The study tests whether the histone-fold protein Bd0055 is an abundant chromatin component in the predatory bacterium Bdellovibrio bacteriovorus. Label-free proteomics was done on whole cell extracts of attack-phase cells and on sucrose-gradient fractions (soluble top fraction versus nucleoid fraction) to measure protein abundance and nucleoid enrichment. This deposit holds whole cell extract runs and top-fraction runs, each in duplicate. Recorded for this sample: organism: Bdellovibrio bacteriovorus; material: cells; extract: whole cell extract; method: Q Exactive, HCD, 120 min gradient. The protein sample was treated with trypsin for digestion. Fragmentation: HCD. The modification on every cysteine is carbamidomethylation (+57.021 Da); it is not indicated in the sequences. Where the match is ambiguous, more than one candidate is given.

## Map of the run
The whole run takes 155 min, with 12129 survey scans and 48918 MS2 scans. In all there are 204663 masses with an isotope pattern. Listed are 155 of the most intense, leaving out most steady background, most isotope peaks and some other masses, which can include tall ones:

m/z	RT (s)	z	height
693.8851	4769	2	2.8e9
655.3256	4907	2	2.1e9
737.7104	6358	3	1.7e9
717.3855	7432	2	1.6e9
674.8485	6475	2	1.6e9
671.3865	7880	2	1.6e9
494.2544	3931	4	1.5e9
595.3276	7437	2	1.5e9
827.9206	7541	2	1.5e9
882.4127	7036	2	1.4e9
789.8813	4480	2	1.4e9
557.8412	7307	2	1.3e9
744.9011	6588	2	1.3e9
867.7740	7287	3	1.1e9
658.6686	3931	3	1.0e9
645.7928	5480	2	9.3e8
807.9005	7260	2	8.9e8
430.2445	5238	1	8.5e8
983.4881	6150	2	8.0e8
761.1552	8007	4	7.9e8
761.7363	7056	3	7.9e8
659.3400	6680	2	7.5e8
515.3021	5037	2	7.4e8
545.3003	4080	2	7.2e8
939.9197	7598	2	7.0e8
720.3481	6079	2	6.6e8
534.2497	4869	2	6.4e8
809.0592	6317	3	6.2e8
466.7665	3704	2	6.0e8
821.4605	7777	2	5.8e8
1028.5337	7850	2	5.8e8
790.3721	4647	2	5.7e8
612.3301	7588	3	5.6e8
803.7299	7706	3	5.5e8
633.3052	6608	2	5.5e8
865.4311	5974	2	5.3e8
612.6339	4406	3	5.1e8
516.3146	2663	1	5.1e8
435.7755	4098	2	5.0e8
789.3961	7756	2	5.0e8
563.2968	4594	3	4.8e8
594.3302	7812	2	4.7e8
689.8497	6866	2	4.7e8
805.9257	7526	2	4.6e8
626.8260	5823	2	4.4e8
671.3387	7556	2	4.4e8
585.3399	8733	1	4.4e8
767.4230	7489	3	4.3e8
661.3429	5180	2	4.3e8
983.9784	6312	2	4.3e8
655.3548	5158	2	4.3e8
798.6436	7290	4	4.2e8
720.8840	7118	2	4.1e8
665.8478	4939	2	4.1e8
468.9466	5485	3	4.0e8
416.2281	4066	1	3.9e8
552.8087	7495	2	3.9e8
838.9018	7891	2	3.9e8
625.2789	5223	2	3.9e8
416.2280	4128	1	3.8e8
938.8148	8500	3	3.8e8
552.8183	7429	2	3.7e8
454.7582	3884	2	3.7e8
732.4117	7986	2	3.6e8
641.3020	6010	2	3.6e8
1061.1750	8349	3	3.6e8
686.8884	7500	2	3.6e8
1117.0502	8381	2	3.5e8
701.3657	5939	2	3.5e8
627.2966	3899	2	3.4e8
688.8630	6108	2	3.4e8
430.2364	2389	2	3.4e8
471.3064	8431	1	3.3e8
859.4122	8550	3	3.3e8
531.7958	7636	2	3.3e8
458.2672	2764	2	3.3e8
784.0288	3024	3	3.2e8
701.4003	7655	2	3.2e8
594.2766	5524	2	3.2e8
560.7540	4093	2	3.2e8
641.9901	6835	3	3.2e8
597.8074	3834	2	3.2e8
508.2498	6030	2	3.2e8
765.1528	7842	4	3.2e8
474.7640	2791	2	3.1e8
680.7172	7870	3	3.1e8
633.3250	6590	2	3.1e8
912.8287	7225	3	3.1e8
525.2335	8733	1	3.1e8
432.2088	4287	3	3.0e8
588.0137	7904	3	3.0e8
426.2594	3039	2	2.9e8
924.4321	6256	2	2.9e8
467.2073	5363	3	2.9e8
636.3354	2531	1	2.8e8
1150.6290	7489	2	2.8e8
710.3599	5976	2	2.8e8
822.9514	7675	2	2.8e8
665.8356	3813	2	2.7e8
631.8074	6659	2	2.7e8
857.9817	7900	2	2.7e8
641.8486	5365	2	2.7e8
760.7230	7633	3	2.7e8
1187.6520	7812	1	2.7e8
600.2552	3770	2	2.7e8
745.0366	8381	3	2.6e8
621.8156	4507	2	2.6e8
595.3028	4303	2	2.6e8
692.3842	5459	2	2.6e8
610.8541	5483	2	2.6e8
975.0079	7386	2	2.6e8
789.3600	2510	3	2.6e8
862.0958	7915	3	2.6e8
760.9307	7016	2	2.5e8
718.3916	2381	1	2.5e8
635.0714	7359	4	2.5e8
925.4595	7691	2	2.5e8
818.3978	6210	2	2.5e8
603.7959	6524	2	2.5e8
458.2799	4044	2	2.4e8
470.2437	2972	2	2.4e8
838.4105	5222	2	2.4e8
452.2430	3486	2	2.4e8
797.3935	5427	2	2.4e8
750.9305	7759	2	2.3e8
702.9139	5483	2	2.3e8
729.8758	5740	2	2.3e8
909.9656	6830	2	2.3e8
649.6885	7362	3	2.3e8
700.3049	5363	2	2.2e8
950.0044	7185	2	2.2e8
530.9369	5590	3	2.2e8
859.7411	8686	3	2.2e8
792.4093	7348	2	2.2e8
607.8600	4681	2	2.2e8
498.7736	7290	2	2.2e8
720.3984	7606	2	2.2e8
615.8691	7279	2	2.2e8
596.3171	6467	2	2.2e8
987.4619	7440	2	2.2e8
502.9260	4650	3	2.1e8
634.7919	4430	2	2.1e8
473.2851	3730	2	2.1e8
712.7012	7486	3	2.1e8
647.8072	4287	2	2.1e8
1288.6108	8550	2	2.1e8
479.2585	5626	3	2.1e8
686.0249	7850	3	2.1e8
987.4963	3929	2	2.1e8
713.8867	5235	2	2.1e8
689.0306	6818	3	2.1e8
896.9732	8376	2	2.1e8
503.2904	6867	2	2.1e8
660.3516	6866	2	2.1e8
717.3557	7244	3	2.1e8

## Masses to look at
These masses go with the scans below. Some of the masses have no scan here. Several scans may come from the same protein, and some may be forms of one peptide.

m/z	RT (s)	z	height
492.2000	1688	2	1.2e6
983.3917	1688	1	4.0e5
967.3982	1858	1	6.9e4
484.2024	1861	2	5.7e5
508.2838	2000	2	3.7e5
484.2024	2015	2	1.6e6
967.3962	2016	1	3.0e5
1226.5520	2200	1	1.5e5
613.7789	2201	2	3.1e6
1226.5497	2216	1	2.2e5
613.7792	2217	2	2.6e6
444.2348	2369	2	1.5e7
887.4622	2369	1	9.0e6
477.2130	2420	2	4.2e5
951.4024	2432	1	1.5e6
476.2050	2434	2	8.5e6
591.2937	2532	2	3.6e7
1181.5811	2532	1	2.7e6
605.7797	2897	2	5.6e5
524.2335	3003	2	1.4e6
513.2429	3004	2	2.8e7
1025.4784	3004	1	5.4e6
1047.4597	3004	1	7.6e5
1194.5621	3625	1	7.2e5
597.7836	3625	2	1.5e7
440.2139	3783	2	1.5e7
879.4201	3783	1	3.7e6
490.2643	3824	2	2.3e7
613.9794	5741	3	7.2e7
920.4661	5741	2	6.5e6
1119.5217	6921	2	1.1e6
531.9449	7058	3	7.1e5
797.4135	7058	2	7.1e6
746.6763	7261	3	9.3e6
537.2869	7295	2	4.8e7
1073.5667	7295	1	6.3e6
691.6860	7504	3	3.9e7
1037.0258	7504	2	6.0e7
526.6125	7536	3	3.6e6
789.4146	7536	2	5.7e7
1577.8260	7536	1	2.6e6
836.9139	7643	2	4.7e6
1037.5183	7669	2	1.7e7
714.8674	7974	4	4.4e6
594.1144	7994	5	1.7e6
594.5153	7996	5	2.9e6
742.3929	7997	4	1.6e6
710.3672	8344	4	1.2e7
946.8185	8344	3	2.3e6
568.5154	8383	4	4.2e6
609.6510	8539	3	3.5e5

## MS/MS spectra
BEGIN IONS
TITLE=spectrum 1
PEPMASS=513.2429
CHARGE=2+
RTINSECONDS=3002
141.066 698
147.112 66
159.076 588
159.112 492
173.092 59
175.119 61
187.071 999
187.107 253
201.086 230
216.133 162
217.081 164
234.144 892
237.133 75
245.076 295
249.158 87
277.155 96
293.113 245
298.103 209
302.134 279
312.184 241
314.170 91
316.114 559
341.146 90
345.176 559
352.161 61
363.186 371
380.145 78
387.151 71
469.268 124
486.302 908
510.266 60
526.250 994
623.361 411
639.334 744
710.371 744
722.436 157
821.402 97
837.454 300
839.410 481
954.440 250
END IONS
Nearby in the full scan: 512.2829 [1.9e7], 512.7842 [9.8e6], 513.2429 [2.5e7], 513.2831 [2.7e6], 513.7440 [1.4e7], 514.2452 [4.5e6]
Best candidate: ADEALYESK
Probability: 99%
Lower-ranked matches: none found
Ions assigned:
147.112 y(1)+
234.144 y(2)+
363.186 y(3)+
526.250 y(4)+
639.334 y(5)+
710.371 y(6)+
839.410 y(7)+
954.440 y(8)+
187.071 b(2)+
316.114 b(3)+
387.151 b(4)+
216.133 y(2)-H2O+
345.176 y(3)-H2O+
821.402 y(7)-H2O+
298.103 b(3)-H2O+
159.076 a(2)+
173.092 int. EA-CO
201.086 int. EA
217.081 int. ES
245.076 int. DE
249.158 int. LY-CO
277.155 int. LY
293.113 int. YE
314.170 int. EAL
380.145 int. YES

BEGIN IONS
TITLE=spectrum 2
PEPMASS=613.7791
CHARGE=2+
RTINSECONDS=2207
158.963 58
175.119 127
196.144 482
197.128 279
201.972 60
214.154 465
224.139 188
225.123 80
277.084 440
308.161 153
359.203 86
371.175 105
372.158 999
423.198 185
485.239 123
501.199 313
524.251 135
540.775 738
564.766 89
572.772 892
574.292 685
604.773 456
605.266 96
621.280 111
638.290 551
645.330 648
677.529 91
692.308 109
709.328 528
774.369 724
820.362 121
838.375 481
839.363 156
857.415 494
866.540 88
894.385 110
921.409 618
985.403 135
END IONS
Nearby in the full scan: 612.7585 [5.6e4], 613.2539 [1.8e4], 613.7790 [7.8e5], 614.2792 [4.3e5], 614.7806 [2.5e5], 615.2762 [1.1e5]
Best candidate: QLM(ox)EANTTM(ox)R
Probability: 99%
Lower-ranked matches: none found
Ions assigned:
175.119 y(1)+
423.198 y(3)+
524.251 y(4)+
638.290 y(5)+
709.328 y(6)+
838.375 y(7)+
985.403 y(8)+
359.203 y(3)-CH4SO+
574.292 y(5)-CH4SO+
645.330 y(6)-CH4SO+
692.308 y(6)-NH3+
774.369 y(7)-CH4SO+
820.362 y(7)-H2O+
921.409 y(8)-CH4SO+
224.139 b(2)-H2O+
225.123 b(2)-NH3+
371.175 b(3)-H2O+
372.158 b(3)-NH3+
501.199 b(4)-NH3+
214.154 a(2)+
604.773 precursor-H2O++
605.266 precursor-NH3++
277.084 int. M(ox)E

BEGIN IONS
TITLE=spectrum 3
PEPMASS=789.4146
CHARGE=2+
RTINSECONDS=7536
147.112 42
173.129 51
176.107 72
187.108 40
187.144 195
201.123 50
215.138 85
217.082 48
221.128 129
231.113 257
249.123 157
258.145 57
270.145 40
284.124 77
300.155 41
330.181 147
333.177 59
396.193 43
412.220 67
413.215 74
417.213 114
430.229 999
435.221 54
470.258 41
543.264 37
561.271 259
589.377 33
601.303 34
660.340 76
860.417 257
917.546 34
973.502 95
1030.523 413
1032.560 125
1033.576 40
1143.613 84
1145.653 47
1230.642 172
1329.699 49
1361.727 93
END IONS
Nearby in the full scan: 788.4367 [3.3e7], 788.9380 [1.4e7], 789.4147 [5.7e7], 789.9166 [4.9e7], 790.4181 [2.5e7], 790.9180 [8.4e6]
Best candidate: FTVSLGIAEVMPGEK
Probability: 99%
Lower-ranked matches: none found
Ions assigned:
147.112 y(1)+
333.177 y(3)+
430.229 y(4)+
561.271 y(5)+
660.340 y(6)+
860.417 y(8)+
973.502 y(9)+
1030.523 y(10)+
1143.613 y(11)+
1230.642 y(12)+
1329.699 y(13)+
249.123 b(2)+
435.221 b(4)+
258.145 y(2)-H2O+
412.220 y(4)-H2O+
543.264 y(5)-H2O+
231.113 b(2)-H2O+
330.181 b(3)-H2O+
417.213 b(4)-H2O+
221.128 a(2)+
173.129 int. TV-CO
187.108 int. VS
201.123 int. TV
284.124 int. PGE
300.155 int. AEV

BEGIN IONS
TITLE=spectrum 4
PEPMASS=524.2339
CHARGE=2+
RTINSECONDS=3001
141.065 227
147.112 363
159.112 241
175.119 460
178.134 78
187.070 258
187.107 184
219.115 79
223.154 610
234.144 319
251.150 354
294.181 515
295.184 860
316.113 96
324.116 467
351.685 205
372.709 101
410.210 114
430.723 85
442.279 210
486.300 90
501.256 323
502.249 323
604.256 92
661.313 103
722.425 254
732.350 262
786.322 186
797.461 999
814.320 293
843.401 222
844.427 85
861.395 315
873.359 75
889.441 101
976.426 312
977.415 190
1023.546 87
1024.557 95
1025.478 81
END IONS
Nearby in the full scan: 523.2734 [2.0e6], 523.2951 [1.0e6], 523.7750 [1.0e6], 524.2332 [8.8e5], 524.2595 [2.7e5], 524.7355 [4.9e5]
Relative to scan 1, the neutral mass is about 21.98 Da heavier. Shared peaks include that scan's b(2)+, b(3)+, y(1)+ and y(2)+. Shifted by that mass: scan 1's y(5)+ to 661.313, y(6)+ to 732.350, y(7)+ to 861.395, y(8)+ to 976.426.
Best candidate: ADEALYESK + a sodium ion in place of a proton (+21.982 Da) (site open)
Probability: 90%
Lower-ranked matches: none found
Ions assigned:
147.112 y(1)+
234.144 y(2)+
661.313 y(5)+
732.350 y(6)+
861.395 y(7)+
976.426 y(8)+
187.070 b(2)+
316.113 b(3)+
814.320 b(7)+
786.322 a(7)+

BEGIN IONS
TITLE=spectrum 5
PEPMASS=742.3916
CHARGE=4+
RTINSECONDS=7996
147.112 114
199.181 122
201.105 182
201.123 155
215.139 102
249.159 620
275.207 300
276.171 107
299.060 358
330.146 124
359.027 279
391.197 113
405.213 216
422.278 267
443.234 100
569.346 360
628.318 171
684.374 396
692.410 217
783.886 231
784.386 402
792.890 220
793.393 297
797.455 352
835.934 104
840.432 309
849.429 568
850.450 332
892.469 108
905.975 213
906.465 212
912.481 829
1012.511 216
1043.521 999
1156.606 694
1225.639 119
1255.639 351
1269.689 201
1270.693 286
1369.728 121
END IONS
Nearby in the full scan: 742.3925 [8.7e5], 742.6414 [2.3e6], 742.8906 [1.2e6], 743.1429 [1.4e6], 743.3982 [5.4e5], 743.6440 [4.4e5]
Best candidate: YLQLHEIDKDPMTLIIMDIDFFKK
Probability: 99%
Lower-ranked matches: none found
Ions assigned:
147.112 y(1)+
275.207 y(2)+
422.278 y(3)+
569.346 y(4)+
684.374 y(5)+
797.455 y(6)+
912.481 y(7)+
1043.521 y(8)+
1156.606 y(9)+
1269.689 y(10)+
405.213 b(3)+
1012.511 b(8)+
1255.639 b(10)+
628.318 b(10)++
792.890 b(13)++
849.429 b(14)++
905.975 b(15)++
783.886 b(13)-H2O++
840.432 b(14)-H2O++
249.159 a(2)+
215.139 int. TL
276.171 int. FK
330.146 int. PMT
443.234 int. PMTL
784.386 b(13)-H2O++ isotope
793.393 b(13)++ isotope
1270.693 y(10)+ isotope

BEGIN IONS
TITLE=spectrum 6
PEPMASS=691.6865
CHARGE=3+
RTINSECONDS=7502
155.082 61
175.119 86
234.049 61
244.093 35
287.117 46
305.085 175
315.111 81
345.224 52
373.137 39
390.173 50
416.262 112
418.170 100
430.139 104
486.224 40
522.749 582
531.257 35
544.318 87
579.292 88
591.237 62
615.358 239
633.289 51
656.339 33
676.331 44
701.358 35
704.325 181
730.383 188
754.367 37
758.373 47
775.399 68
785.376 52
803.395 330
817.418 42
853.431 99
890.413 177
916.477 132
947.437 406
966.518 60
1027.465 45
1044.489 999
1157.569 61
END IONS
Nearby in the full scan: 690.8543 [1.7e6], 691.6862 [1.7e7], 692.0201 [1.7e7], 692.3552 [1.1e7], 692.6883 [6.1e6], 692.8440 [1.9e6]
Best candidate: LGGEEFAVILPGCDAQAAVR
Probability: 99%
Lower-ranked matches: none found
Ions assigned:
175.119 y(1)+
345.224 y(3)+
416.262 y(4)+
544.318 y(5)+
615.358 y(6)+
730.383 y(7)+
890.413 y(8)+
947.437 y(9)+
1044.489 y(10)+
522.749 y(10)++
1157.569 y(11)+
579.292 y(11)++
486.224 b(5)+
633.289 b(6)+
704.325 b(7)+
803.395 b(8)+
916.477 b(9)+
1027.465 y(10)-NH3+
785.376 b(8)-H2O+
676.331 a(7)+
775.399 a(8)+
155.082 int. PG
244.093 int. GGE
315.111 int. PGC
373.137 int. GGEE
430.139 int. PGCD

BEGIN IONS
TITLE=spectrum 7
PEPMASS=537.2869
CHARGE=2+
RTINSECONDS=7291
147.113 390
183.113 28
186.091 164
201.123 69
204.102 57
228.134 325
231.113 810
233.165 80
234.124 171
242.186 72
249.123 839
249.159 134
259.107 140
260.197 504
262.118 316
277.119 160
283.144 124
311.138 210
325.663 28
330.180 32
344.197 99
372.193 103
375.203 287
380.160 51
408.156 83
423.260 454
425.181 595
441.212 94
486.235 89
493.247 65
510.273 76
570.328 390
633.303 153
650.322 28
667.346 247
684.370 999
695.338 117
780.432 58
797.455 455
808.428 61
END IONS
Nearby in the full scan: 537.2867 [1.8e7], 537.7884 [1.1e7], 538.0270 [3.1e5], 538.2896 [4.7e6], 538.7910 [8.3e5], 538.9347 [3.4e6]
Best candidate: EFINFYLK
Probability: 99%
Lower-ranked matches: none found
Ions assigned:
147.113 y(1)+
260.197 y(2)+
423.260 y(3)+
570.328 y(4)+
684.370 y(5)+
797.455 y(6)+
277.119 b(2)+
242.186 y(2)-H2O+
667.346 y(5)-NH3+
780.432 y(6)-NH3+
259.107 b(2)-H2O+
372.193 b(3)-H2O+
486.235 b(4)-H2O+
633.303 b(5)-H2O+
249.123 a(2)+
228.134 int. IN
234.124 int. NF-CO
262.118 int. NF
283.144 int. FY-CO
311.138 int. FY
375.203 int. FIN
425.181 int. NFY

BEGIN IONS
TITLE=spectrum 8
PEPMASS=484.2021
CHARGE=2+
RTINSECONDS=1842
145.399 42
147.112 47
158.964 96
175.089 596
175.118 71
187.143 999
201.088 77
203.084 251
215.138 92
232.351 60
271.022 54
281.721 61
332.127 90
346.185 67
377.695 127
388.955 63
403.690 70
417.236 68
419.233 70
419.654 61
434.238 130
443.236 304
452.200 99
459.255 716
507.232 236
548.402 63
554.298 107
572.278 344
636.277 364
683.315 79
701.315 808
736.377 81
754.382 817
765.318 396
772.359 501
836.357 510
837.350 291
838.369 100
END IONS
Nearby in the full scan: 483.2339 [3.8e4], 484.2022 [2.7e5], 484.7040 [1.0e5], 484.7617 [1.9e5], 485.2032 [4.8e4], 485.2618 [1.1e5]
Best candidate: MAEEAM(ox)NR
Probability: 99%
Lower-ranked matches: none found
Ions assigned:
175.118 y(1)+
507.232 y(4)+
636.277 y(5)+
765.318 y(6)+
836.357 y(7)+
203.084 b(2)+
332.127 b(3)+
443.236 y(4)-CH4SO+
572.278 y(5)-CH4SO+
701.315 y(6)-CH4SO+
772.359 y(7)-CH4SO+
175.089 a(2)+
452.200 precursor-CH4SO++

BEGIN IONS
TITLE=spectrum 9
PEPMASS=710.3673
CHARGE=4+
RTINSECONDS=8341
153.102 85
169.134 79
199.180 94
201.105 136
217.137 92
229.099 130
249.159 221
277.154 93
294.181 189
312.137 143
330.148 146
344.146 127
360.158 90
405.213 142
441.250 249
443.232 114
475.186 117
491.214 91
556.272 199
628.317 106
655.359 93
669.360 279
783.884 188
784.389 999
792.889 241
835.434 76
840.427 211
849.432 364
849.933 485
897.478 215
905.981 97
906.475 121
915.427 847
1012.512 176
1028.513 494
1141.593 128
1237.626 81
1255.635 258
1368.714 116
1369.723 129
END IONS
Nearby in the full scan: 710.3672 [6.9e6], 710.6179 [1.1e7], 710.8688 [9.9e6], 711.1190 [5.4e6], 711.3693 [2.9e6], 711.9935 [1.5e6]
Against scan 5, the neutral mass is about 128.10 Da lighter. Shared peaks include that scan's b(3)+, b(8)+, b(10)+, b(10)++, b(13)++, b(14)++ and b(15)++. Shifted by that mass: that scan's y(3)+ to 294.181 (y(2)+ here), y(4)+ to 441.250 (y(3)+ here), y(5)+ to 556.272 (y(4)+ here), y(6)+ to 669.360 (y(5)+ here), y(8)+ to 915.427 (y(7)+ here).
Best candidate: YLQLHEIDKDPMTLIIMDIDFFK
Probability: 99%
Lower-ranked matches: none found
Ions assigned:
294.181 y(2)+
441.250 y(3)+
556.272 y(4)+
669.360 y(5)+
915.427 y(7)+
1028.513 y(8)+
1141.593 y(9)+
849.933 y(14)++
277.154 b(2)+
405.213 b(3)+
655.359 b(5)+
784.389 b(6)+
897.478 b(7)+
1012.512 b(8)+
1255.635 b(10)+
628.317 b(10)++
792.889 b(13)++
849.432 b(14)++
905.981 b(15)++
1237.626 b(10)-H2O+
783.884 b(13)-H2O++
840.427 b(14)-H2O++
249.159 a(2)+
201.105 int. PM-CO
229.099 int. PM
312.137 int. PMT-H2O
330.148 int. PMT
344.146 int. DID
360.158 int. IMD
443.232 int. PMTL
475.186 int. MDID
491.214 int. DIDF
906.475 b(15)++ isotope

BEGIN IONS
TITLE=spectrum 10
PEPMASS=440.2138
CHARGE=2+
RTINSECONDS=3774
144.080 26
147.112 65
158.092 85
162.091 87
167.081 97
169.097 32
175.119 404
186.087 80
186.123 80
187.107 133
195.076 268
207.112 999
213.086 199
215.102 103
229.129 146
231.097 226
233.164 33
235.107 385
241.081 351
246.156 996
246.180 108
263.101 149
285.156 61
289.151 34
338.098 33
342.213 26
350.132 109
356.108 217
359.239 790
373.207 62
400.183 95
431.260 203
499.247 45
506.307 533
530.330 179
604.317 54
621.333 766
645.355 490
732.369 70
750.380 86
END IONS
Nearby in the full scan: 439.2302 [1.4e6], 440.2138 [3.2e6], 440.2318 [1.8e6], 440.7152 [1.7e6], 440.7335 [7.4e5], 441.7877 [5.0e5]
Best candidate: EEDFIAR
Probability: 99%
Lower-ranked matches: none found
Ions assigned:
175.119 y(1)+
246.156 y(2)+
359.239 y(3)+
506.307 y(4)+
621.333 y(5)+
750.380 y(6)+
158.092 y(1)-NH3+
229.129 y(2)-NH3+
342.213 y(3)-NH3+
732.369 y(6)-H2O+
241.081 b(2)-H2O+
356.108 b(3)-H2O+
231.097 a(2)+
235.107 int. DF-CO
263.101 int. DF

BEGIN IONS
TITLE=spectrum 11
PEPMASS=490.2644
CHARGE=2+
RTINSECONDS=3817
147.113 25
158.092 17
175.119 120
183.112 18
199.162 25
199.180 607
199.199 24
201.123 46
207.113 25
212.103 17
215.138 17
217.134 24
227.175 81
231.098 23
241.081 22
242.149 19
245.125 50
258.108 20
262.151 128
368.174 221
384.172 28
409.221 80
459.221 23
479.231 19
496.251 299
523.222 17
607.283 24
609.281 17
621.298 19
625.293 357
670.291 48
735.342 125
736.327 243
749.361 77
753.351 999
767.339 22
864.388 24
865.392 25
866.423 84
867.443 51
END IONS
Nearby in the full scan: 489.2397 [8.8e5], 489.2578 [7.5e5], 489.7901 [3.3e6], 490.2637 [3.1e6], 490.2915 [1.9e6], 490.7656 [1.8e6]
Best candidate: LLQESFSR
Probability: 50%
Lower-ranked matches: LIQESFSR [50%]
Ions assigned, taking the likeliest candidate:
175.119 y(1)+
262.151 y(2)+
409.221 y(3)+
496.251 y(4)+
625.293 y(5)+
753.351 y(6)+
227.175 b(2)+
158.092 y(1)-NH3+
245.125 y(2)-NH3+
607.283 y(5)-H2O+
735.342 y(6)-H2O+
736.327 y(6)-NH3+
368.174 y(6)-H2O++
199.180 a(2)+
242.149 int. LQ
258.108 int. QE

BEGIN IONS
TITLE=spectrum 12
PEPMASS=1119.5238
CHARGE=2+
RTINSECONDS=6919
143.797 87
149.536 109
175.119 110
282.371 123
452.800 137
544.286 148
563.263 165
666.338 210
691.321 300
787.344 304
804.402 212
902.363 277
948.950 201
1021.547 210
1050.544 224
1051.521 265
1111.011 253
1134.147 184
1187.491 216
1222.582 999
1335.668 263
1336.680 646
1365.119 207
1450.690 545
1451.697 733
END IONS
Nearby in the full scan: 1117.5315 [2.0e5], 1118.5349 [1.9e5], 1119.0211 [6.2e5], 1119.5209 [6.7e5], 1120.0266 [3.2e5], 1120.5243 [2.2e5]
Best candidate: INDSYGHDIGDFVLQECVR with an M+1 precursor
Probability: 90%
Lower-ranked matches: none found
Ions assigned:
175.119 y(1)+
563.263 y(4)+
691.321 y(5)+
804.402 y(6)+
1050.544 y(8)+
1222.582 y(10)+
1335.668 y(11)+
1450.690 y(12)+
787.344 b(7)+
902.363 b(8)+
1187.491 b(11)+
1336.680 y(11)+ isotope
1451.697 y(12)+ isotope

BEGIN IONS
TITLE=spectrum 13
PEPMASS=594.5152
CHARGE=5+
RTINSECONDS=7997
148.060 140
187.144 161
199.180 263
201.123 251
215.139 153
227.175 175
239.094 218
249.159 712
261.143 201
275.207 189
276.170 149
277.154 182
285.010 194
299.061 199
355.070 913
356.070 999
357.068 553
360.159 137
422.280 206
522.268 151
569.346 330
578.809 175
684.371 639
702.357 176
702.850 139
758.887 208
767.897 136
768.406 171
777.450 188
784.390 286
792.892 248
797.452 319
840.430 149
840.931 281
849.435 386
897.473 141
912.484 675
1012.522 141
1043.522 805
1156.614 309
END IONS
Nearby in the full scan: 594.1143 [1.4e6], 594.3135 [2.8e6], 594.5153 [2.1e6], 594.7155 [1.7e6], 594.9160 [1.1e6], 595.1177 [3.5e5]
Best candidate: YLQLHEIDKDPMTLIIMDIDFFKK with an M+2 precursor
Probability: 99%
Lower-ranked matches: none found
Ions assigned:
275.207 y(2)+
422.280 y(3)+
569.346 y(4)+
684.371 y(5)+
797.452 y(6)+
912.484 y(7)+
1043.522 y(8)+
522.268 y(8)++
1156.614 y(9)+
578.809 y(9)++
277.154 b(2)+
784.390 b(6)+
897.473 b(7)+
1012.522 b(8)+
792.892 b(13)++
849.435 b(14)++
840.430 b(14)-H2O++
840.931 b(14)-NH3++
249.159 a(2)+
187.144 int. TL-CO
199.180 int. LI-CO
215.139 int. TL
227.175 int. LI
276.170 int. FK
360.159 int. IMD

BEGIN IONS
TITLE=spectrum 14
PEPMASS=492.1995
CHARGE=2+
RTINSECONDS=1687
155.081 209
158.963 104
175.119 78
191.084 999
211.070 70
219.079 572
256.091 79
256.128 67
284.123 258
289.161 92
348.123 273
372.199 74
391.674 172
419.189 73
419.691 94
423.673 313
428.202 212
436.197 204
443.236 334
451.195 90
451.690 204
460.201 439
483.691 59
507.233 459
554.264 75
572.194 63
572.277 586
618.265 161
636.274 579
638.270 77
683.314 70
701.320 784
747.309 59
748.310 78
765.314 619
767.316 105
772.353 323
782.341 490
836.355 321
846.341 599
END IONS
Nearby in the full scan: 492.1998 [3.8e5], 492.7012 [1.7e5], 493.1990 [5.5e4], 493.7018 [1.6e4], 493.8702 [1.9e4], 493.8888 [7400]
Against scan 8, the neutral mass is about 15.99 Da heavier. Recurring here: scan 8's y(1)+, y(4)+, y(5)+, y(6)+ and y(7)+. Shifted by that mass: that scan's b(2)+ to 219.079, b(3)+ to 348.123.
Best candidate: M(ox)AEEAM(ox)NR
Probability: 99%
Lower-ranked matches: none found
Ions assigned:
175.119 y(1)+
289.161 y(2)+
436.197 y(3)+
507.233 y(4)+
636.274 y(5)+
765.314 y(6)+
836.355 y(7)+
219.079 b(2)+
348.123 b(3)+
372.199 y(3)-CH4SO+
443.236 y(4)-CH4SO+
572.277 y(5)-CH4SO+
618.265 y(5)-H2O+
701.320 y(6)-CH4SO+
747.309 y(6)-H2O+
772.353 y(7)-CH4SO+
155.081 b(2)-CH4SO+
284.123 b(3)-CH4SO+
191.084 a(2)+
460.201 precursor-CH4SO++
483.691 precursor-NH3++

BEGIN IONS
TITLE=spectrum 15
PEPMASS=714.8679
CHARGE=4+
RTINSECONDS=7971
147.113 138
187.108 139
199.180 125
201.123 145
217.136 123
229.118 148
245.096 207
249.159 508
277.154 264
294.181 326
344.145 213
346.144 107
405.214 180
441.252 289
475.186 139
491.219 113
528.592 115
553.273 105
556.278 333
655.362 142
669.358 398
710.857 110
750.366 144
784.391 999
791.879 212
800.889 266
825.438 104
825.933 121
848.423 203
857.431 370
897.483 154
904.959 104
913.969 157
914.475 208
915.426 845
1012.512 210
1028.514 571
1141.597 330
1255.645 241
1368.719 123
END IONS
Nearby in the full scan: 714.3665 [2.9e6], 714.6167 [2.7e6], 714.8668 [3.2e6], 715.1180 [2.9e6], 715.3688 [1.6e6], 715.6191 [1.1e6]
Best candidate: YLQLHEIDKDPM(ox)TLIIMDIDFFK with an M+2 precursor
Probability: 99%
Lower-ranked matches: none found
Ions assigned:
147.113 y(1)+
294.181 y(2)+
441.252 y(3)+
556.278 y(4)+
669.358 y(5)+
915.426 y(7)+
1028.514 y(8)+
1141.597 y(9)+
277.154 b(2)+
405.214 b(3)+
655.362 b(5)+
784.391 b(6)+
897.483 b(7)+
1012.512 b(8)+
1255.645 b(10)+
750.366 b(12)++
800.889 b(13)++
857.431 b(14)++
913.969 b(15)++
791.879 b(13)-H2O++
848.423 b(14)-H2O++
904.959 b(15)-H2O++
249.159 a(2)+
201.123 int. ID-CO
229.118 int. ID
245.096 int. PM(ox)
344.145 int. DID
346.144 int. PM(ox)T
475.186 int. MDID
914.475 b(15)++ isotope

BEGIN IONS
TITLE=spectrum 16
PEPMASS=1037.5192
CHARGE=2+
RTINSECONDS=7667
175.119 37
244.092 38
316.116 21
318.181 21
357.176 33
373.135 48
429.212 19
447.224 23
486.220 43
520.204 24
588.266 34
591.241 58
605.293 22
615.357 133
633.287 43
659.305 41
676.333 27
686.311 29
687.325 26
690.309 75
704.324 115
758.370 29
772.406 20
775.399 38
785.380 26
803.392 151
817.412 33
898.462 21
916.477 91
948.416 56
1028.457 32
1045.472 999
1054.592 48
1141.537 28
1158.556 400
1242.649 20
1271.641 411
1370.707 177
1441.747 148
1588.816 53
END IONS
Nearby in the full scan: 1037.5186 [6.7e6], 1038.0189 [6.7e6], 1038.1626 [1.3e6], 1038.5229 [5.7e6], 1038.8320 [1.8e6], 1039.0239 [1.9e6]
Best candidate: no peptide assigned

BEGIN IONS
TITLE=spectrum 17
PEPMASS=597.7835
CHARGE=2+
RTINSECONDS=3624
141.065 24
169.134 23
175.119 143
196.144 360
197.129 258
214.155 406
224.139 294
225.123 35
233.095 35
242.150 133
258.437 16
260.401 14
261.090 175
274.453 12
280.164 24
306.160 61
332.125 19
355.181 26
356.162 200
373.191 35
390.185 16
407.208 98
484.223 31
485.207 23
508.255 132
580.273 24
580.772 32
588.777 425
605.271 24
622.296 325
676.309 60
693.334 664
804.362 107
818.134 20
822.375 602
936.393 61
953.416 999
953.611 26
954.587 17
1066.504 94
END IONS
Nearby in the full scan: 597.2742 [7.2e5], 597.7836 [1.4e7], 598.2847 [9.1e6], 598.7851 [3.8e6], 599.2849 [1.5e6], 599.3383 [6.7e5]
Best candidate: QLMEANTTMR
Probability: 99%
Lower-ranked matches: none found
Ions assigned:
175.119 y(1)+
306.160 y(2)+
407.208 y(3)+
508.255 y(4)+
622.296 y(5)+
693.334 y(6)+
822.375 y(7)+
953.416 y(8)+
1066.504 y(9)+
242.150 b(2)+
373.191 b(3)+
390.185 y(3)-NH3+
605.271 y(5)-NH3+
676.309 y(6)-NH3+
804.362 y(7)-H2O+
936.393 y(8)-NH3+
224.139 b(2)-H2O+
225.123 b(2)-NH3+
355.181 b(3)-H2O+
356.162 b(3)-NH3+
484.223 b(4)-H2O+
485.207 b(4)-NH3+
214.155 a(2)+
588.777 precursor-H2O++
233.095 int. TM
261.090 int. ME
332.125 int. MEA

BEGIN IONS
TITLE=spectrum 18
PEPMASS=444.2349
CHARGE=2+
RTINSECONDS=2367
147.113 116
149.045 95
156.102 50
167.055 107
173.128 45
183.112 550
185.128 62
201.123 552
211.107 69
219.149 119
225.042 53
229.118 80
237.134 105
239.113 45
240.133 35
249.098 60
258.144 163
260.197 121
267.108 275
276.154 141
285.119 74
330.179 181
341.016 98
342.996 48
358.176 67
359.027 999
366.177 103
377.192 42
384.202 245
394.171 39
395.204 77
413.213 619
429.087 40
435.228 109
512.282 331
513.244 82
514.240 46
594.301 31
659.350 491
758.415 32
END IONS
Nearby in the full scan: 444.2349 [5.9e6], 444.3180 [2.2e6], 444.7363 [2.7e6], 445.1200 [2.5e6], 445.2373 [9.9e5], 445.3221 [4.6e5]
Best candidate: EVFVHEK
Probability: 99%
Lower-ranked matches: none found
Ions assigned:
147.113 y(1)+
276.154 y(2)+
413.213 y(3)+
512.282 y(4)+
659.350 y(5)+
330.179 y(5)++
758.415 y(6)+
229.118 b(2)+
258.144 y(2)-H2O+
395.204 y(3)-H2O+
211.107 b(2)-H2O+
358.176 b(3)-H2O+
594.301 b(5)-H2O+
201.123 a(2)+
435.228 precursor-H2O++
237.134 int. VH
239.113 int. HE-CO
249.098 int. HE-H2O
267.108 int. HE
366.177 int. VHE
384.202 int. FVH
513.244 int. FVHE

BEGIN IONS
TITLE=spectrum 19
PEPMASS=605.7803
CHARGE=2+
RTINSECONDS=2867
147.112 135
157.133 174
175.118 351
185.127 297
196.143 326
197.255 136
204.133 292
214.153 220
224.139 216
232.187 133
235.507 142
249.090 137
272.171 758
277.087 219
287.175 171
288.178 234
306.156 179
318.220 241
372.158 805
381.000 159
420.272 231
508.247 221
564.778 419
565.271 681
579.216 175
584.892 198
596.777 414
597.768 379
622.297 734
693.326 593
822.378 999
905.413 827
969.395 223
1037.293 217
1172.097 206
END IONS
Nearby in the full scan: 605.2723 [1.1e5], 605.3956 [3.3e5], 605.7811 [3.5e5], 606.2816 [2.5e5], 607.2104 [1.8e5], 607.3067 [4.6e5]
Against scan 2, this peptide measures about 16.00 Da lighter. Recurring here: scan 2's y(1)+. Shifted by that mass: that scan's y(4)+ to 508.247, y(5)+ to 622.297, y(6)+ to 693.326, y(7)+ to 822.378, y(8)+ to 969.395.
Best candidate: QLM(ox)EANTTMR
Probability: 99%
Lower-ranked matches: none found
Ions assigned:
175.118 y(1)+
306.156 y(2)+
508.247 y(4)+
622.297 y(5)+
693.326 y(6)+
822.378 y(7)+
969.395 y(8)+
905.413 b(8)+
224.139 b(2)-H2O+
372.158 b(3)-NH3+
214.153 a(2)+
596.777 precursor-H2O++

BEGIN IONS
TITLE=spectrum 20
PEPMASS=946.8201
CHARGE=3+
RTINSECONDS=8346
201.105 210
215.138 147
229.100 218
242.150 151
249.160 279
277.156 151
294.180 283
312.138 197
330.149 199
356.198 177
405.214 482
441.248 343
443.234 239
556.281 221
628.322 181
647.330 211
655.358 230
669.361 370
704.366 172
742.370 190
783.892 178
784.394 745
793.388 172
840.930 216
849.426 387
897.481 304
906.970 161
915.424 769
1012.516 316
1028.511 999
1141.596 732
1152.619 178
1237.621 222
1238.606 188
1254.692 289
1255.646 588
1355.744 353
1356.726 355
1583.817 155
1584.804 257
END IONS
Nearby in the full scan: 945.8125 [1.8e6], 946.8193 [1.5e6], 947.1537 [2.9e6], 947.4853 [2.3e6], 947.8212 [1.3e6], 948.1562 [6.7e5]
The same neutral mass as scan 9, in a different charge state and at about the same time. The peaks in common include scan 9's b(14)++, y(2)+, y(3)+, y(4)+, y(5)+, y(7)+, y(8)+ and y(9)+.
Best candidate: YLQLHEIDKDPMTLIIMDIDFFK
Probability: 99%
Lower-ranked matches: none found
Ions assigned:
294.180 y(2)+
441.248 y(3)+
556.281 y(4)+
669.361 y(5)+
915.424 y(7)+
1028.511 y(8)+
1141.596 y(9)+
1254.692 y(10)+
1355.744 y(11)+
1583.817 y(13)+
277.156 b(2)+
405.214 b(3)+
655.358 b(5)+
784.394 b(6)+
897.481 b(7)+
1012.516 b(8)+
1255.646 b(10)+
628.322 b(10)++
742.370 b(12)++
1584.804 b(13)+
849.426 b(14)++
1237.621 b(10)-H2O+
1238.606 b(10)-NH3+
783.892 b(13)-H2O++
840.930 b(14)-NH3++
249.160 a(2)+
201.105 int. PM-CO
215.138 int. TL
229.100 int. PM
242.150 int. LQ
312.138 int. PMT-H2O
330.149 int. PMT
443.234 int. PMTL

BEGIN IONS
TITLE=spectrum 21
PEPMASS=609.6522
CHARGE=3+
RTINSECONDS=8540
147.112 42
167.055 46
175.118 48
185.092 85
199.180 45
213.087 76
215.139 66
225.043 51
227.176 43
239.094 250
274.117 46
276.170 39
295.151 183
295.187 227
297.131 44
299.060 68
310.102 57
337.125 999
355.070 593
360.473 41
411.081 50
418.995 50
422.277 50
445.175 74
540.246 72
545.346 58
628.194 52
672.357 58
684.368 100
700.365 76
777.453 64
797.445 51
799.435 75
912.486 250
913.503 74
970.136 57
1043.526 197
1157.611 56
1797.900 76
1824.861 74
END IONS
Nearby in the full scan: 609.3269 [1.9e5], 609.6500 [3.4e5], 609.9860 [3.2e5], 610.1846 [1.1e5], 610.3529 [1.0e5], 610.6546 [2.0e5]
Relative to scan 5, the neutral mass is about 1139.60 Da lighter. Shared peaks include scan 5's y(1)+, y(3)+, y(5)+, y(6)+, y(7)+ and y(8)+.
Best candidate: DPMTLIIMDIDFFKK
Probability: 99%
Lower-ranked matches: none found
Ions assigned:
147.112 y(1)+
422.277 y(3)+
684.368 y(5)+
797.445 y(6)+
912.486 y(7)+
1043.526 y(8)+
213.087 b(2)+
445.175 b(4)+
799.435 y(13)-NH3++
540.246 b(5)-H2O+
185.092 a(2)+

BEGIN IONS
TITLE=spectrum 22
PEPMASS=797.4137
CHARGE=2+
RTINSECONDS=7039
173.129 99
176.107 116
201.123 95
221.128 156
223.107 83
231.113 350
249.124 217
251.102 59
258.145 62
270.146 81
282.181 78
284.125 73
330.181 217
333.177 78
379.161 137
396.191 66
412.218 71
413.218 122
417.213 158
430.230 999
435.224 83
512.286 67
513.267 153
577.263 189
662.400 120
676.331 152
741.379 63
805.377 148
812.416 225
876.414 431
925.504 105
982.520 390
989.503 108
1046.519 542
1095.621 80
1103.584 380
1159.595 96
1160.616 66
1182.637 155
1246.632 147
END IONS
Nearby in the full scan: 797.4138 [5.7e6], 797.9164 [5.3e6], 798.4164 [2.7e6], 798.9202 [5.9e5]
Relative to scan 3, this peptide measures about 16.00 Da heavier. Shared peaks include that scan's b(2)+, b(4)+, y(3)+ and y(4)+. Shifted by that mass: that scan's y(5)+ to 577.263, y(6)+ to 676.331, y(8)+ to 876.414, y(9)+ to 989.503, y(10)+ to 1046.519.
Best candidate: FTVSLGIAEVM(ox)PGEK
Probability: 99%
Lower-ranked matches: none found
Ions assigned:
333.177 y(3)+
430.230 y(4)+
577.263 y(5)+
676.331 y(6)+
805.377 y(7)+
876.414 y(8)+
989.503 y(9)+
1046.519 y(10)+
1159.595 y(11)+
1246.632 y(12)+
249.124 b(2)+
435.224 b(4)+
258.145 y(2)-H2O+
412.218 y(4)-H2O+
513.267 y(5)-CH4SO+
741.379 y(7)-CH4SO+
812.416 y(8)-CH4SO+
925.504 y(9)-CH4SO+
982.520 y(10)-CH4SO+
1182.637 y(12)-CH4SO+
231.113 b(2)-H2O+
330.181 b(3)-H2O+
417.213 b(4)-H2O+
221.128 a(2)+
173.129 int. TV-CO
201.123 int. TV
284.125 int. PGE

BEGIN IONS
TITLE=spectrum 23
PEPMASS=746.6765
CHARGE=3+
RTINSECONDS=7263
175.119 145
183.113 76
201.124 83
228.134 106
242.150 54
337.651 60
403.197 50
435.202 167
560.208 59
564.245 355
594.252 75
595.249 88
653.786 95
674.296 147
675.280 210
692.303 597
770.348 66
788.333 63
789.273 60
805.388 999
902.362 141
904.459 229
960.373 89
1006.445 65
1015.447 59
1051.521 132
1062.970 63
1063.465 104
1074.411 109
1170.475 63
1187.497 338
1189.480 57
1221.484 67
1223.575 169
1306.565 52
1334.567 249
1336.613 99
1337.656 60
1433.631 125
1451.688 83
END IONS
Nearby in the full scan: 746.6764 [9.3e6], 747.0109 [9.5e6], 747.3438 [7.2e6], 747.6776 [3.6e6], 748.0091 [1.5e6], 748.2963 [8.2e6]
Best candidate: unassigned

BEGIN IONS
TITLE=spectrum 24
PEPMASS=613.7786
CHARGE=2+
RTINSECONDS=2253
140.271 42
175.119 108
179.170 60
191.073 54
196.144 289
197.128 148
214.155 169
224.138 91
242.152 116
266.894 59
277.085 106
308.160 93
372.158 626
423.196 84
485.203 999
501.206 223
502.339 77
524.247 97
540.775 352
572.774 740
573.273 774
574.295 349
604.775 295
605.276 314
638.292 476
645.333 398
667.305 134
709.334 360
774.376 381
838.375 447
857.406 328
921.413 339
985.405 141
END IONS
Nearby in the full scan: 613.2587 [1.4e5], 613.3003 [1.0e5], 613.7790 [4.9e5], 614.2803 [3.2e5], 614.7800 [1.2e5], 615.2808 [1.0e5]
Same precursor as scan 2. The peaks in common include that scan's y(1)+, y(3)+, y(4)+, y(5)+, y(6)+, y(7)+ and y(8)+.
Best candidate: QLM(ox)EANTTM(ox)R
Probability: 99%
Lower-ranked matches: none found
Ions assigned:
175.119 y(1)+
423.196 y(3)+
524.247 y(4)+
638.292 y(5)+
709.334 y(6)+
838.375 y(7)+
985.405 y(8)+
242.152 b(2)+
574.295 y(5)-CH4SO+
645.333 y(6)-CH4SO+
774.376 y(7)-CH4SO+
921.413 y(8)-CH4SO+
224.138 b(2)-H2O+
372.158 b(3)-NH3+
501.206 b(4)-NH3+
214.155 a(2)+
604.775 precursor-H2O++
605.276 precursor-NH3++

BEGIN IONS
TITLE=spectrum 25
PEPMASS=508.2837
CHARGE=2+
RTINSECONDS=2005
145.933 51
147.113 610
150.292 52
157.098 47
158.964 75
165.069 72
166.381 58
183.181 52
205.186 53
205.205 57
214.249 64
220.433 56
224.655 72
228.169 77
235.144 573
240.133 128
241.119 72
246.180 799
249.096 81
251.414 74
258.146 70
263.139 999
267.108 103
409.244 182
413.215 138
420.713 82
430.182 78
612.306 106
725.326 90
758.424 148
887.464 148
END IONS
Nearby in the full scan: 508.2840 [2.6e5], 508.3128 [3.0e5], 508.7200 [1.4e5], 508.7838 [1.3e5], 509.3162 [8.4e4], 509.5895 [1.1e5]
Compared with scan 18, the neutral mass is about 128.10 Da heavier. Recurring here: scan 18's y(1)+, y(3)+ and y(6)+.
Best candidate: KEVFVHEK
Probability: 98%
Lower-ranked matches: none found
Ions assigned:
147.113 y(1)+
413.215 y(3)+
758.424 y(6)+
887.464 y(7)+
258.146 b(2)+
240.133 b(2)-H2O+
241.119 b(2)-NH3+

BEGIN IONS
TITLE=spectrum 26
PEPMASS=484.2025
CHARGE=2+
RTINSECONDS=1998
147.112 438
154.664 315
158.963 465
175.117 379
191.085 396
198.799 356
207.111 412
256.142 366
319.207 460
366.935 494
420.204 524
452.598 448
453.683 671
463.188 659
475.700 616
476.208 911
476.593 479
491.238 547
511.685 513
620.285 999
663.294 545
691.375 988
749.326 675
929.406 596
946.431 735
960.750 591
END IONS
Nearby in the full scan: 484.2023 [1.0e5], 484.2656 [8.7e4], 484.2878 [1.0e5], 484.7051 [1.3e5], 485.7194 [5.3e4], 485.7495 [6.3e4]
Compared with scan 14, the neutral mass is about 15.99 Da lighter. Shared peaks include that scan's y(1)+. Moved by the same mass: that scan's y(3)+ to 420.204, y(4)+ to 491.238, y(5)+ to 620.285, y(6)+ to 749.326.
Best candidate: M(ox)AEEAMNR
Probability: 99%
Lower-ranked matches: none found
Ions assigned:
175.117 y(1)+
420.204 y(3)+
491.238 y(4)+
620.285 y(5)+
749.326 y(6)+
191.085 a(2)+

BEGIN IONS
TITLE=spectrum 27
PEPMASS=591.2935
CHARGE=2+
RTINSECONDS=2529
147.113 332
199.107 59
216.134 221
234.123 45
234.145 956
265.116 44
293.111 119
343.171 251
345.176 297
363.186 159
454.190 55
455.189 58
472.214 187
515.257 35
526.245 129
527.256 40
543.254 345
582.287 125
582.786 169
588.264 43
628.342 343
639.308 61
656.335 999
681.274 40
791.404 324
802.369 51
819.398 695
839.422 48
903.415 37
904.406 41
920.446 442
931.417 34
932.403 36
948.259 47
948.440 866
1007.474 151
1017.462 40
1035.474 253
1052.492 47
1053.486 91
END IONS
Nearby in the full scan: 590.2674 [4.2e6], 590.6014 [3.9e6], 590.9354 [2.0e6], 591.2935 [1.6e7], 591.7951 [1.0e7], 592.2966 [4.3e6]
Relative to scan 1, the neutral mass is about 156.10 Da heavier. The peaks in common include that scan's y(1)+, y(2)+, y(3)+ and y(4)+. Shifted by that mass: that scan's b(2)+ to 343.171 (b(3)+ here), b(3)+ to 472.214 (b(4)+ here), b(4)+ to 543.254 (b(5)+ here).
Best candidate: RADEALYESK
Probability: 99%
Lower-ranked matches: none found
Ions assigned:
147.113 y(1)+
234.145 y(2)+
363.186 y(3)+
526.245 y(4)+
343.171 b(3)+
472.214 b(4)+
543.254 b(5)+
656.335 b(6)+
819.398 b(7)+
948.440 b(8)+
1035.474 b(9)+
216.134 y(2)-H2O+
345.176 y(3)-H2O+
1007.474 y(9)-H2O+
455.189 b(4)-NH3+
639.308 b(6)-NH3+
802.369 b(7)-NH3+
931.417 b(8)-NH3+
1017.462 b(9)-H2O+
515.257 a(5)+
628.342 a(6)+
791.404 a(7)+
920.446 a(8)+
582.287 precursor-H2O++
265.116 int. YE-CO
293.111 int. YE
582.786 precursor-H2O++ isotope

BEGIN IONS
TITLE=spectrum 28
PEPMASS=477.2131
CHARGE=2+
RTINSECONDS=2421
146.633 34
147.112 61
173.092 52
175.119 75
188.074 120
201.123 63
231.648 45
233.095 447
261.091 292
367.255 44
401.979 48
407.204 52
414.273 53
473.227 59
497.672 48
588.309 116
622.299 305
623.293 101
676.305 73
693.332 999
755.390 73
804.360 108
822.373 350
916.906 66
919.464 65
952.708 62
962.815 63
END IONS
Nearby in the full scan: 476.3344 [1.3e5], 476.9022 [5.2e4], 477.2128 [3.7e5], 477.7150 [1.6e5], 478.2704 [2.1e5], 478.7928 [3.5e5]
Compared with scan 17, the neutral mass is about 241.14 Da lighter. The peaks in common include scan 17's y(1)+, y(3)+, y(5)+, y(6)+ and y(7)+.
Best candidate: MEANTTMR
Probability: 99%
Lower-ranked matches: none found
Ions assigned:
175.119 y(1)+
407.204 y(3)+
622.299 y(5)+
693.332 y(6)+
822.373 y(7)+
261.091 b(2)+
676.305 y(6)-NH3+
804.360 y(7)-H2O+
233.095 a(2)+

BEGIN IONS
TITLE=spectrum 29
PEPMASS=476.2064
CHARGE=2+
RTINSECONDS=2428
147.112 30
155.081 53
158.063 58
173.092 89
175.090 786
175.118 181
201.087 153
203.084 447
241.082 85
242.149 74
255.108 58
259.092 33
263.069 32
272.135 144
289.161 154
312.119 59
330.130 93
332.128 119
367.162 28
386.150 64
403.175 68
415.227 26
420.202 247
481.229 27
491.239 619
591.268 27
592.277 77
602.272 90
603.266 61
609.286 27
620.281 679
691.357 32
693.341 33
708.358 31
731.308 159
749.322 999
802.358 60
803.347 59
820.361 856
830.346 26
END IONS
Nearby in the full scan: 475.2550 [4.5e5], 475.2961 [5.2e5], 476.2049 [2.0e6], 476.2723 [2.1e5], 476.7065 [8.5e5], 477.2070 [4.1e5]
Against scan 8, this peptide measures about 15.99 Da lighter. Recurring here: that scan's b(2)+, b(3)+ and y(1)+. Moved by the same mass: that scan's y(4)+ to 491.239, y(5)+ to 620.281, y(6)+ to 749.322, y(7)+ to 820.361.
Best candidate: MAEEAMNR
Probability: 99%
Lower-ranked matches: none found
Ions assigned:
175.118 y(1)+
289.161 y(2)+
420.202 y(3)+
491.239 y(4)+
620.281 y(5)+
749.322 y(6)+
820.361 y(7)+
203.084 b(2)+
332.128 b(3)+
272.135 y(2)-NH3+
403.175 y(3)-NH3+
602.272 y(5)-H2O+
731.308 y(6)-H2O+
175.090 a(2)+
173.092 int. AE-CO
201.087 int. AE
241.082 int. EE-H2O
259.092 int. EE
312.119 int. AEE-H2O
330.130 int. AEE

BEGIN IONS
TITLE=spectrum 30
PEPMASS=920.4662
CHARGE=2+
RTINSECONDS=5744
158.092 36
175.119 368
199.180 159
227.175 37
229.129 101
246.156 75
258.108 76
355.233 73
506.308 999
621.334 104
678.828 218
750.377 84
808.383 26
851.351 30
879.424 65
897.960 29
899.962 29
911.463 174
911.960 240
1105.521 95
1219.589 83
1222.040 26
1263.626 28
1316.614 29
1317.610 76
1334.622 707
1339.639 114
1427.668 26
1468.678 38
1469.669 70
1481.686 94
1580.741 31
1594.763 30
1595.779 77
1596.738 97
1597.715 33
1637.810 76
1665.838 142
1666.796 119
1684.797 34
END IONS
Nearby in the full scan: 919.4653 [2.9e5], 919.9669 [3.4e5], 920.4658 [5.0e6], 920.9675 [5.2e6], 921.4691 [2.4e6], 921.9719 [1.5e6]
Best candidate: LLQESFSREEDFIAR
Probability: 50%
Lower-ranked matches: LIQESFSREEDFIAR [50%]
Ions assigned, taking the likeliest candidate:
175.119 y(1)+
246.156 y(2)+
506.308 y(4)+
621.334 y(5)+
750.377 y(6)+
879.424 y(7)+
678.828 y(11)++
227.175 b(2)+
355.233 b(3)+
1219.589 b(10)+
1334.622 b(11)+
1481.686 b(12)+
1594.763 b(13)+
158.092 y(1)-NH3+
229.129 y(2)-NH3+
1105.521 y(9)-NH3+
1339.639 y(11)-NH3+
1468.678 y(12)-NH3+
1596.738 y(13)-NH3+
1316.614 b(11)-H2O+
1317.610 b(11)-NH3+
199.180 a(2)+
911.463 precursor-H2O++
911.960 precursor-NH3++
258.108 int. QE

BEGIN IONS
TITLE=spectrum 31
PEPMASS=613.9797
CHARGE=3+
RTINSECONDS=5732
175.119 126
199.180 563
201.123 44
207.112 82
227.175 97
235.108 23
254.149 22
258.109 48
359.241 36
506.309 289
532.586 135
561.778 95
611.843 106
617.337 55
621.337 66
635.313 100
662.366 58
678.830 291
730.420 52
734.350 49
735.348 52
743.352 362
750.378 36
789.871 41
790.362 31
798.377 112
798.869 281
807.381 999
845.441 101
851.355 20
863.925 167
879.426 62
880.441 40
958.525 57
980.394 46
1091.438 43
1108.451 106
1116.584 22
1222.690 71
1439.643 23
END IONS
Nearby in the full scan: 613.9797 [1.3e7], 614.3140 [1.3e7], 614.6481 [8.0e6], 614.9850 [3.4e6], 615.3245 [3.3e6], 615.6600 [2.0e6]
Best candidate: LLQESFSREEDFIAR
Probability: 50%
Lower-ranked matches: LIQESFSREEDFIAR [50%]
Ions assigned, taking the likeliest candidate:
175.119 y(1)+
359.241 y(3)+
506.309 y(4)+
621.337 y(5)+
750.378 y(6)+
879.426 y(7)+
561.778 y(9)++
635.313 y(10)++
678.830 y(11)++
743.352 y(12)++
807.381 y(13)++
863.925 y(14)++
227.175 b(2)+
734.350 y(12)-H2O++
798.377 y(13)-H2O++
798.869 y(13)-NH3++
199.180 a(2)+
207.112 int. SF-CO
235.108 int. SF
258.109 int. QE

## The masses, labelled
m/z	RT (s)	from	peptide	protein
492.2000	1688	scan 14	M(ox)AEEAM(ox)NR	diguanylate cyclase (Q6MN29)
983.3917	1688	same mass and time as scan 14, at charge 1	M(ox)AEEAM(ox)NR	diguanylate cyclase (Q6MN29)
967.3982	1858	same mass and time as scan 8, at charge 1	MAEEAM(ox)NR	diguanylate cyclase (Q6MN29)
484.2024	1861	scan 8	MAEEAM(ox)NR	diguanylate cyclase (Q6MN29)
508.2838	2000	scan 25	KEVFVHEK	diguanylate cyclase (Q6MN29)
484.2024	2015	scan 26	M(ox)AEEAMNR	diguanylate cyclase (Q6MN29)
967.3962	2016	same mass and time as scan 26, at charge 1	M(ox)AEEAMNR	diguanylate cyclase (Q6MN29)
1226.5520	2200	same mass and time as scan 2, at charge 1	QLM(ox)EANTTM(ox)R	diguanylate cyclase (Q6MN29)
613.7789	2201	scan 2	QLM(ox)EANTTM(ox)R	diguanylate cyclase (Q6MN29)
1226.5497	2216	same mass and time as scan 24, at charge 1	QLM(ox)EANTTM(ox)R	diguanylate cyclase (Q6MN29)
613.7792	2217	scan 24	QLM(ox)EANTTM(ox)R	diguanylate cyclase (Q6MN29)
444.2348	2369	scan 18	EVFVHEK	diguanylate cyclase (Q6MN29)
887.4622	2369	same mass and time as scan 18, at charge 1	EVFVHEK	diguanylate cyclase (Q6MN29)
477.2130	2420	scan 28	MEANTTMR	diguanylate cyclase (Q6MN29)
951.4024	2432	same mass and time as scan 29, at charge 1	MAEEAMNR	diguanylate cyclase (Q6MN29)
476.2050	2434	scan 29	MAEEAMNR	diguanylate cyclase (Q6MN29)
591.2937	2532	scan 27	RADEALYESK	diguanylate cyclase (Q6MN29)
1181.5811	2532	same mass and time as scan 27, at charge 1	RADEALYESK	diguanylate cyclase (Q6MN29)
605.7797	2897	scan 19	QLM(ox)EANTTMR	diguanylate cyclase (Q6MN29)
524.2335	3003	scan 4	ADEALYESK and a sodium ion in place of a proton (+21.982 Da), position not fixed by the fragments	diguanylate cyclase (Q6MN29)
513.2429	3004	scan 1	ADEALYESK	diguanylate cyclase (Q6MN29)
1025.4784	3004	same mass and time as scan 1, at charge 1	ADEALYESK	diguanylate cyclase (Q6MN29)
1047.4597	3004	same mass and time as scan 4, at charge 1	ADEALYESK, carrying a sodium ion in place of a proton (+21.982 Da) at an undetermined site	diguanylate cyclase (Q6MN29)
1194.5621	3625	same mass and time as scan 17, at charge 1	QLMEANTTMR	diguanylate cyclase (Q6MN29)
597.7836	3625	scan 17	QLMEANTTMR	diguanylate cyclase (Q6MN29)
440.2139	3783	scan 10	EEDFIAR	diguanylate cyclase (Q6MN29)
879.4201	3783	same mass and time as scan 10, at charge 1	EEDFIAR	diguanylate cyclase (Q6MN29)
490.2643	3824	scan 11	LLQESFSR (I or L uncertain)	diguanylate cyclase (Q6MN29)
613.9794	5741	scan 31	LLQESFSREEDFIAR (I or L uncertain)	diguanylate cyclase (Q6MN29)
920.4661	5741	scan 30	LLQESFSREEDFIAR (I or L uncertain)	diguanylate cyclase (Q6MN29)
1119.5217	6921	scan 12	INDSYGHDIGDFVLQECVR with an M+1 precursor	diguanylate cyclase (Q6MN29)
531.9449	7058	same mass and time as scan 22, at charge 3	FTVSLGIAEVM(ox)PGEK	diguanylate cyclase (Q6MN29)
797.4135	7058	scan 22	FTVSLGIAEVM(ox)PGEK	diguanylate cyclase (Q6MN29)
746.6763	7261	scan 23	unassigned	-
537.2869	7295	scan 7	EFINFYLK	diguanylate cyclase (Q6MN29)
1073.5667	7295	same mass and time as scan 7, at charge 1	EFINFYLK	diguanylate cyclase (Q6MN29)
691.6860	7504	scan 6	LGGEEFAVILPGCDAQAAVR	diguanylate cyclase (Q6MN29)
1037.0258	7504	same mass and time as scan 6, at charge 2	LGGEEFAVILPGCDAQAAVR	diguanylate cyclase (Q6MN29)
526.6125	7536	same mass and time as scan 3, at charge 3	FTVSLGIAEVMPGEK	diguanylate cyclase (Q6MN29)
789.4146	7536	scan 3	FTVSLGIAEVMPGEK	diguanylate cyclase (Q6MN29)
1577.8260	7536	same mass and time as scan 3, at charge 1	FTVSLGIAEVMPGEK	diguanylate cyclase (Q6MN29)
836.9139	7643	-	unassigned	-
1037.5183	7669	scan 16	unassigned	-
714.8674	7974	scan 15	YLQLHEIDKDPM(ox)TLIIMDIDFFK with an M+2 precursor	diguanylate cyclase (Q6MN29)
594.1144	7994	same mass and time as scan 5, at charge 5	YLQLHEIDKDPMTLIIMDIDFFKK	diguanylate cyclase (Q6MN29)
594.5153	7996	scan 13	YLQLHEIDKDPMTLIIMDIDFFKK with an M+2 precursor	diguanylate cyclase (Q6MN29)
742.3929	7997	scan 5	YLQLHEIDKDPMTLIIMDIDFFKK	diguanylate cyclase (Q6MN29)
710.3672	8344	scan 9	YLQLHEIDKDPMTLIIMDIDFFK	diguanylate cyclase (Q6MN29)
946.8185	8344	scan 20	YLQLHEIDKDPMTLIIMDIDFFK	diguanylate cyclase (Q6MN29)
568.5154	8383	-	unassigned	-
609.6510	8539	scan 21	DPMTLIIMDIDFFKK	diguanylate cyclase (Q6MN29)

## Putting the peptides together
- Scans 1, 2, 3, 4, 5, 6, 7, 8, 9, 10, 11, 12, 13, 14, 15, 17, 18, 19, 20, 21, 22, 24, 25, 26, 27, 28, 29, 30 and 31: 17 peptides of diguanylate cyclase (Bd1434, Q6MN29). These scans cover residues 197-204, 230-239, 259-344, 347-354, 359-373 and 380-389 of its 408 residues.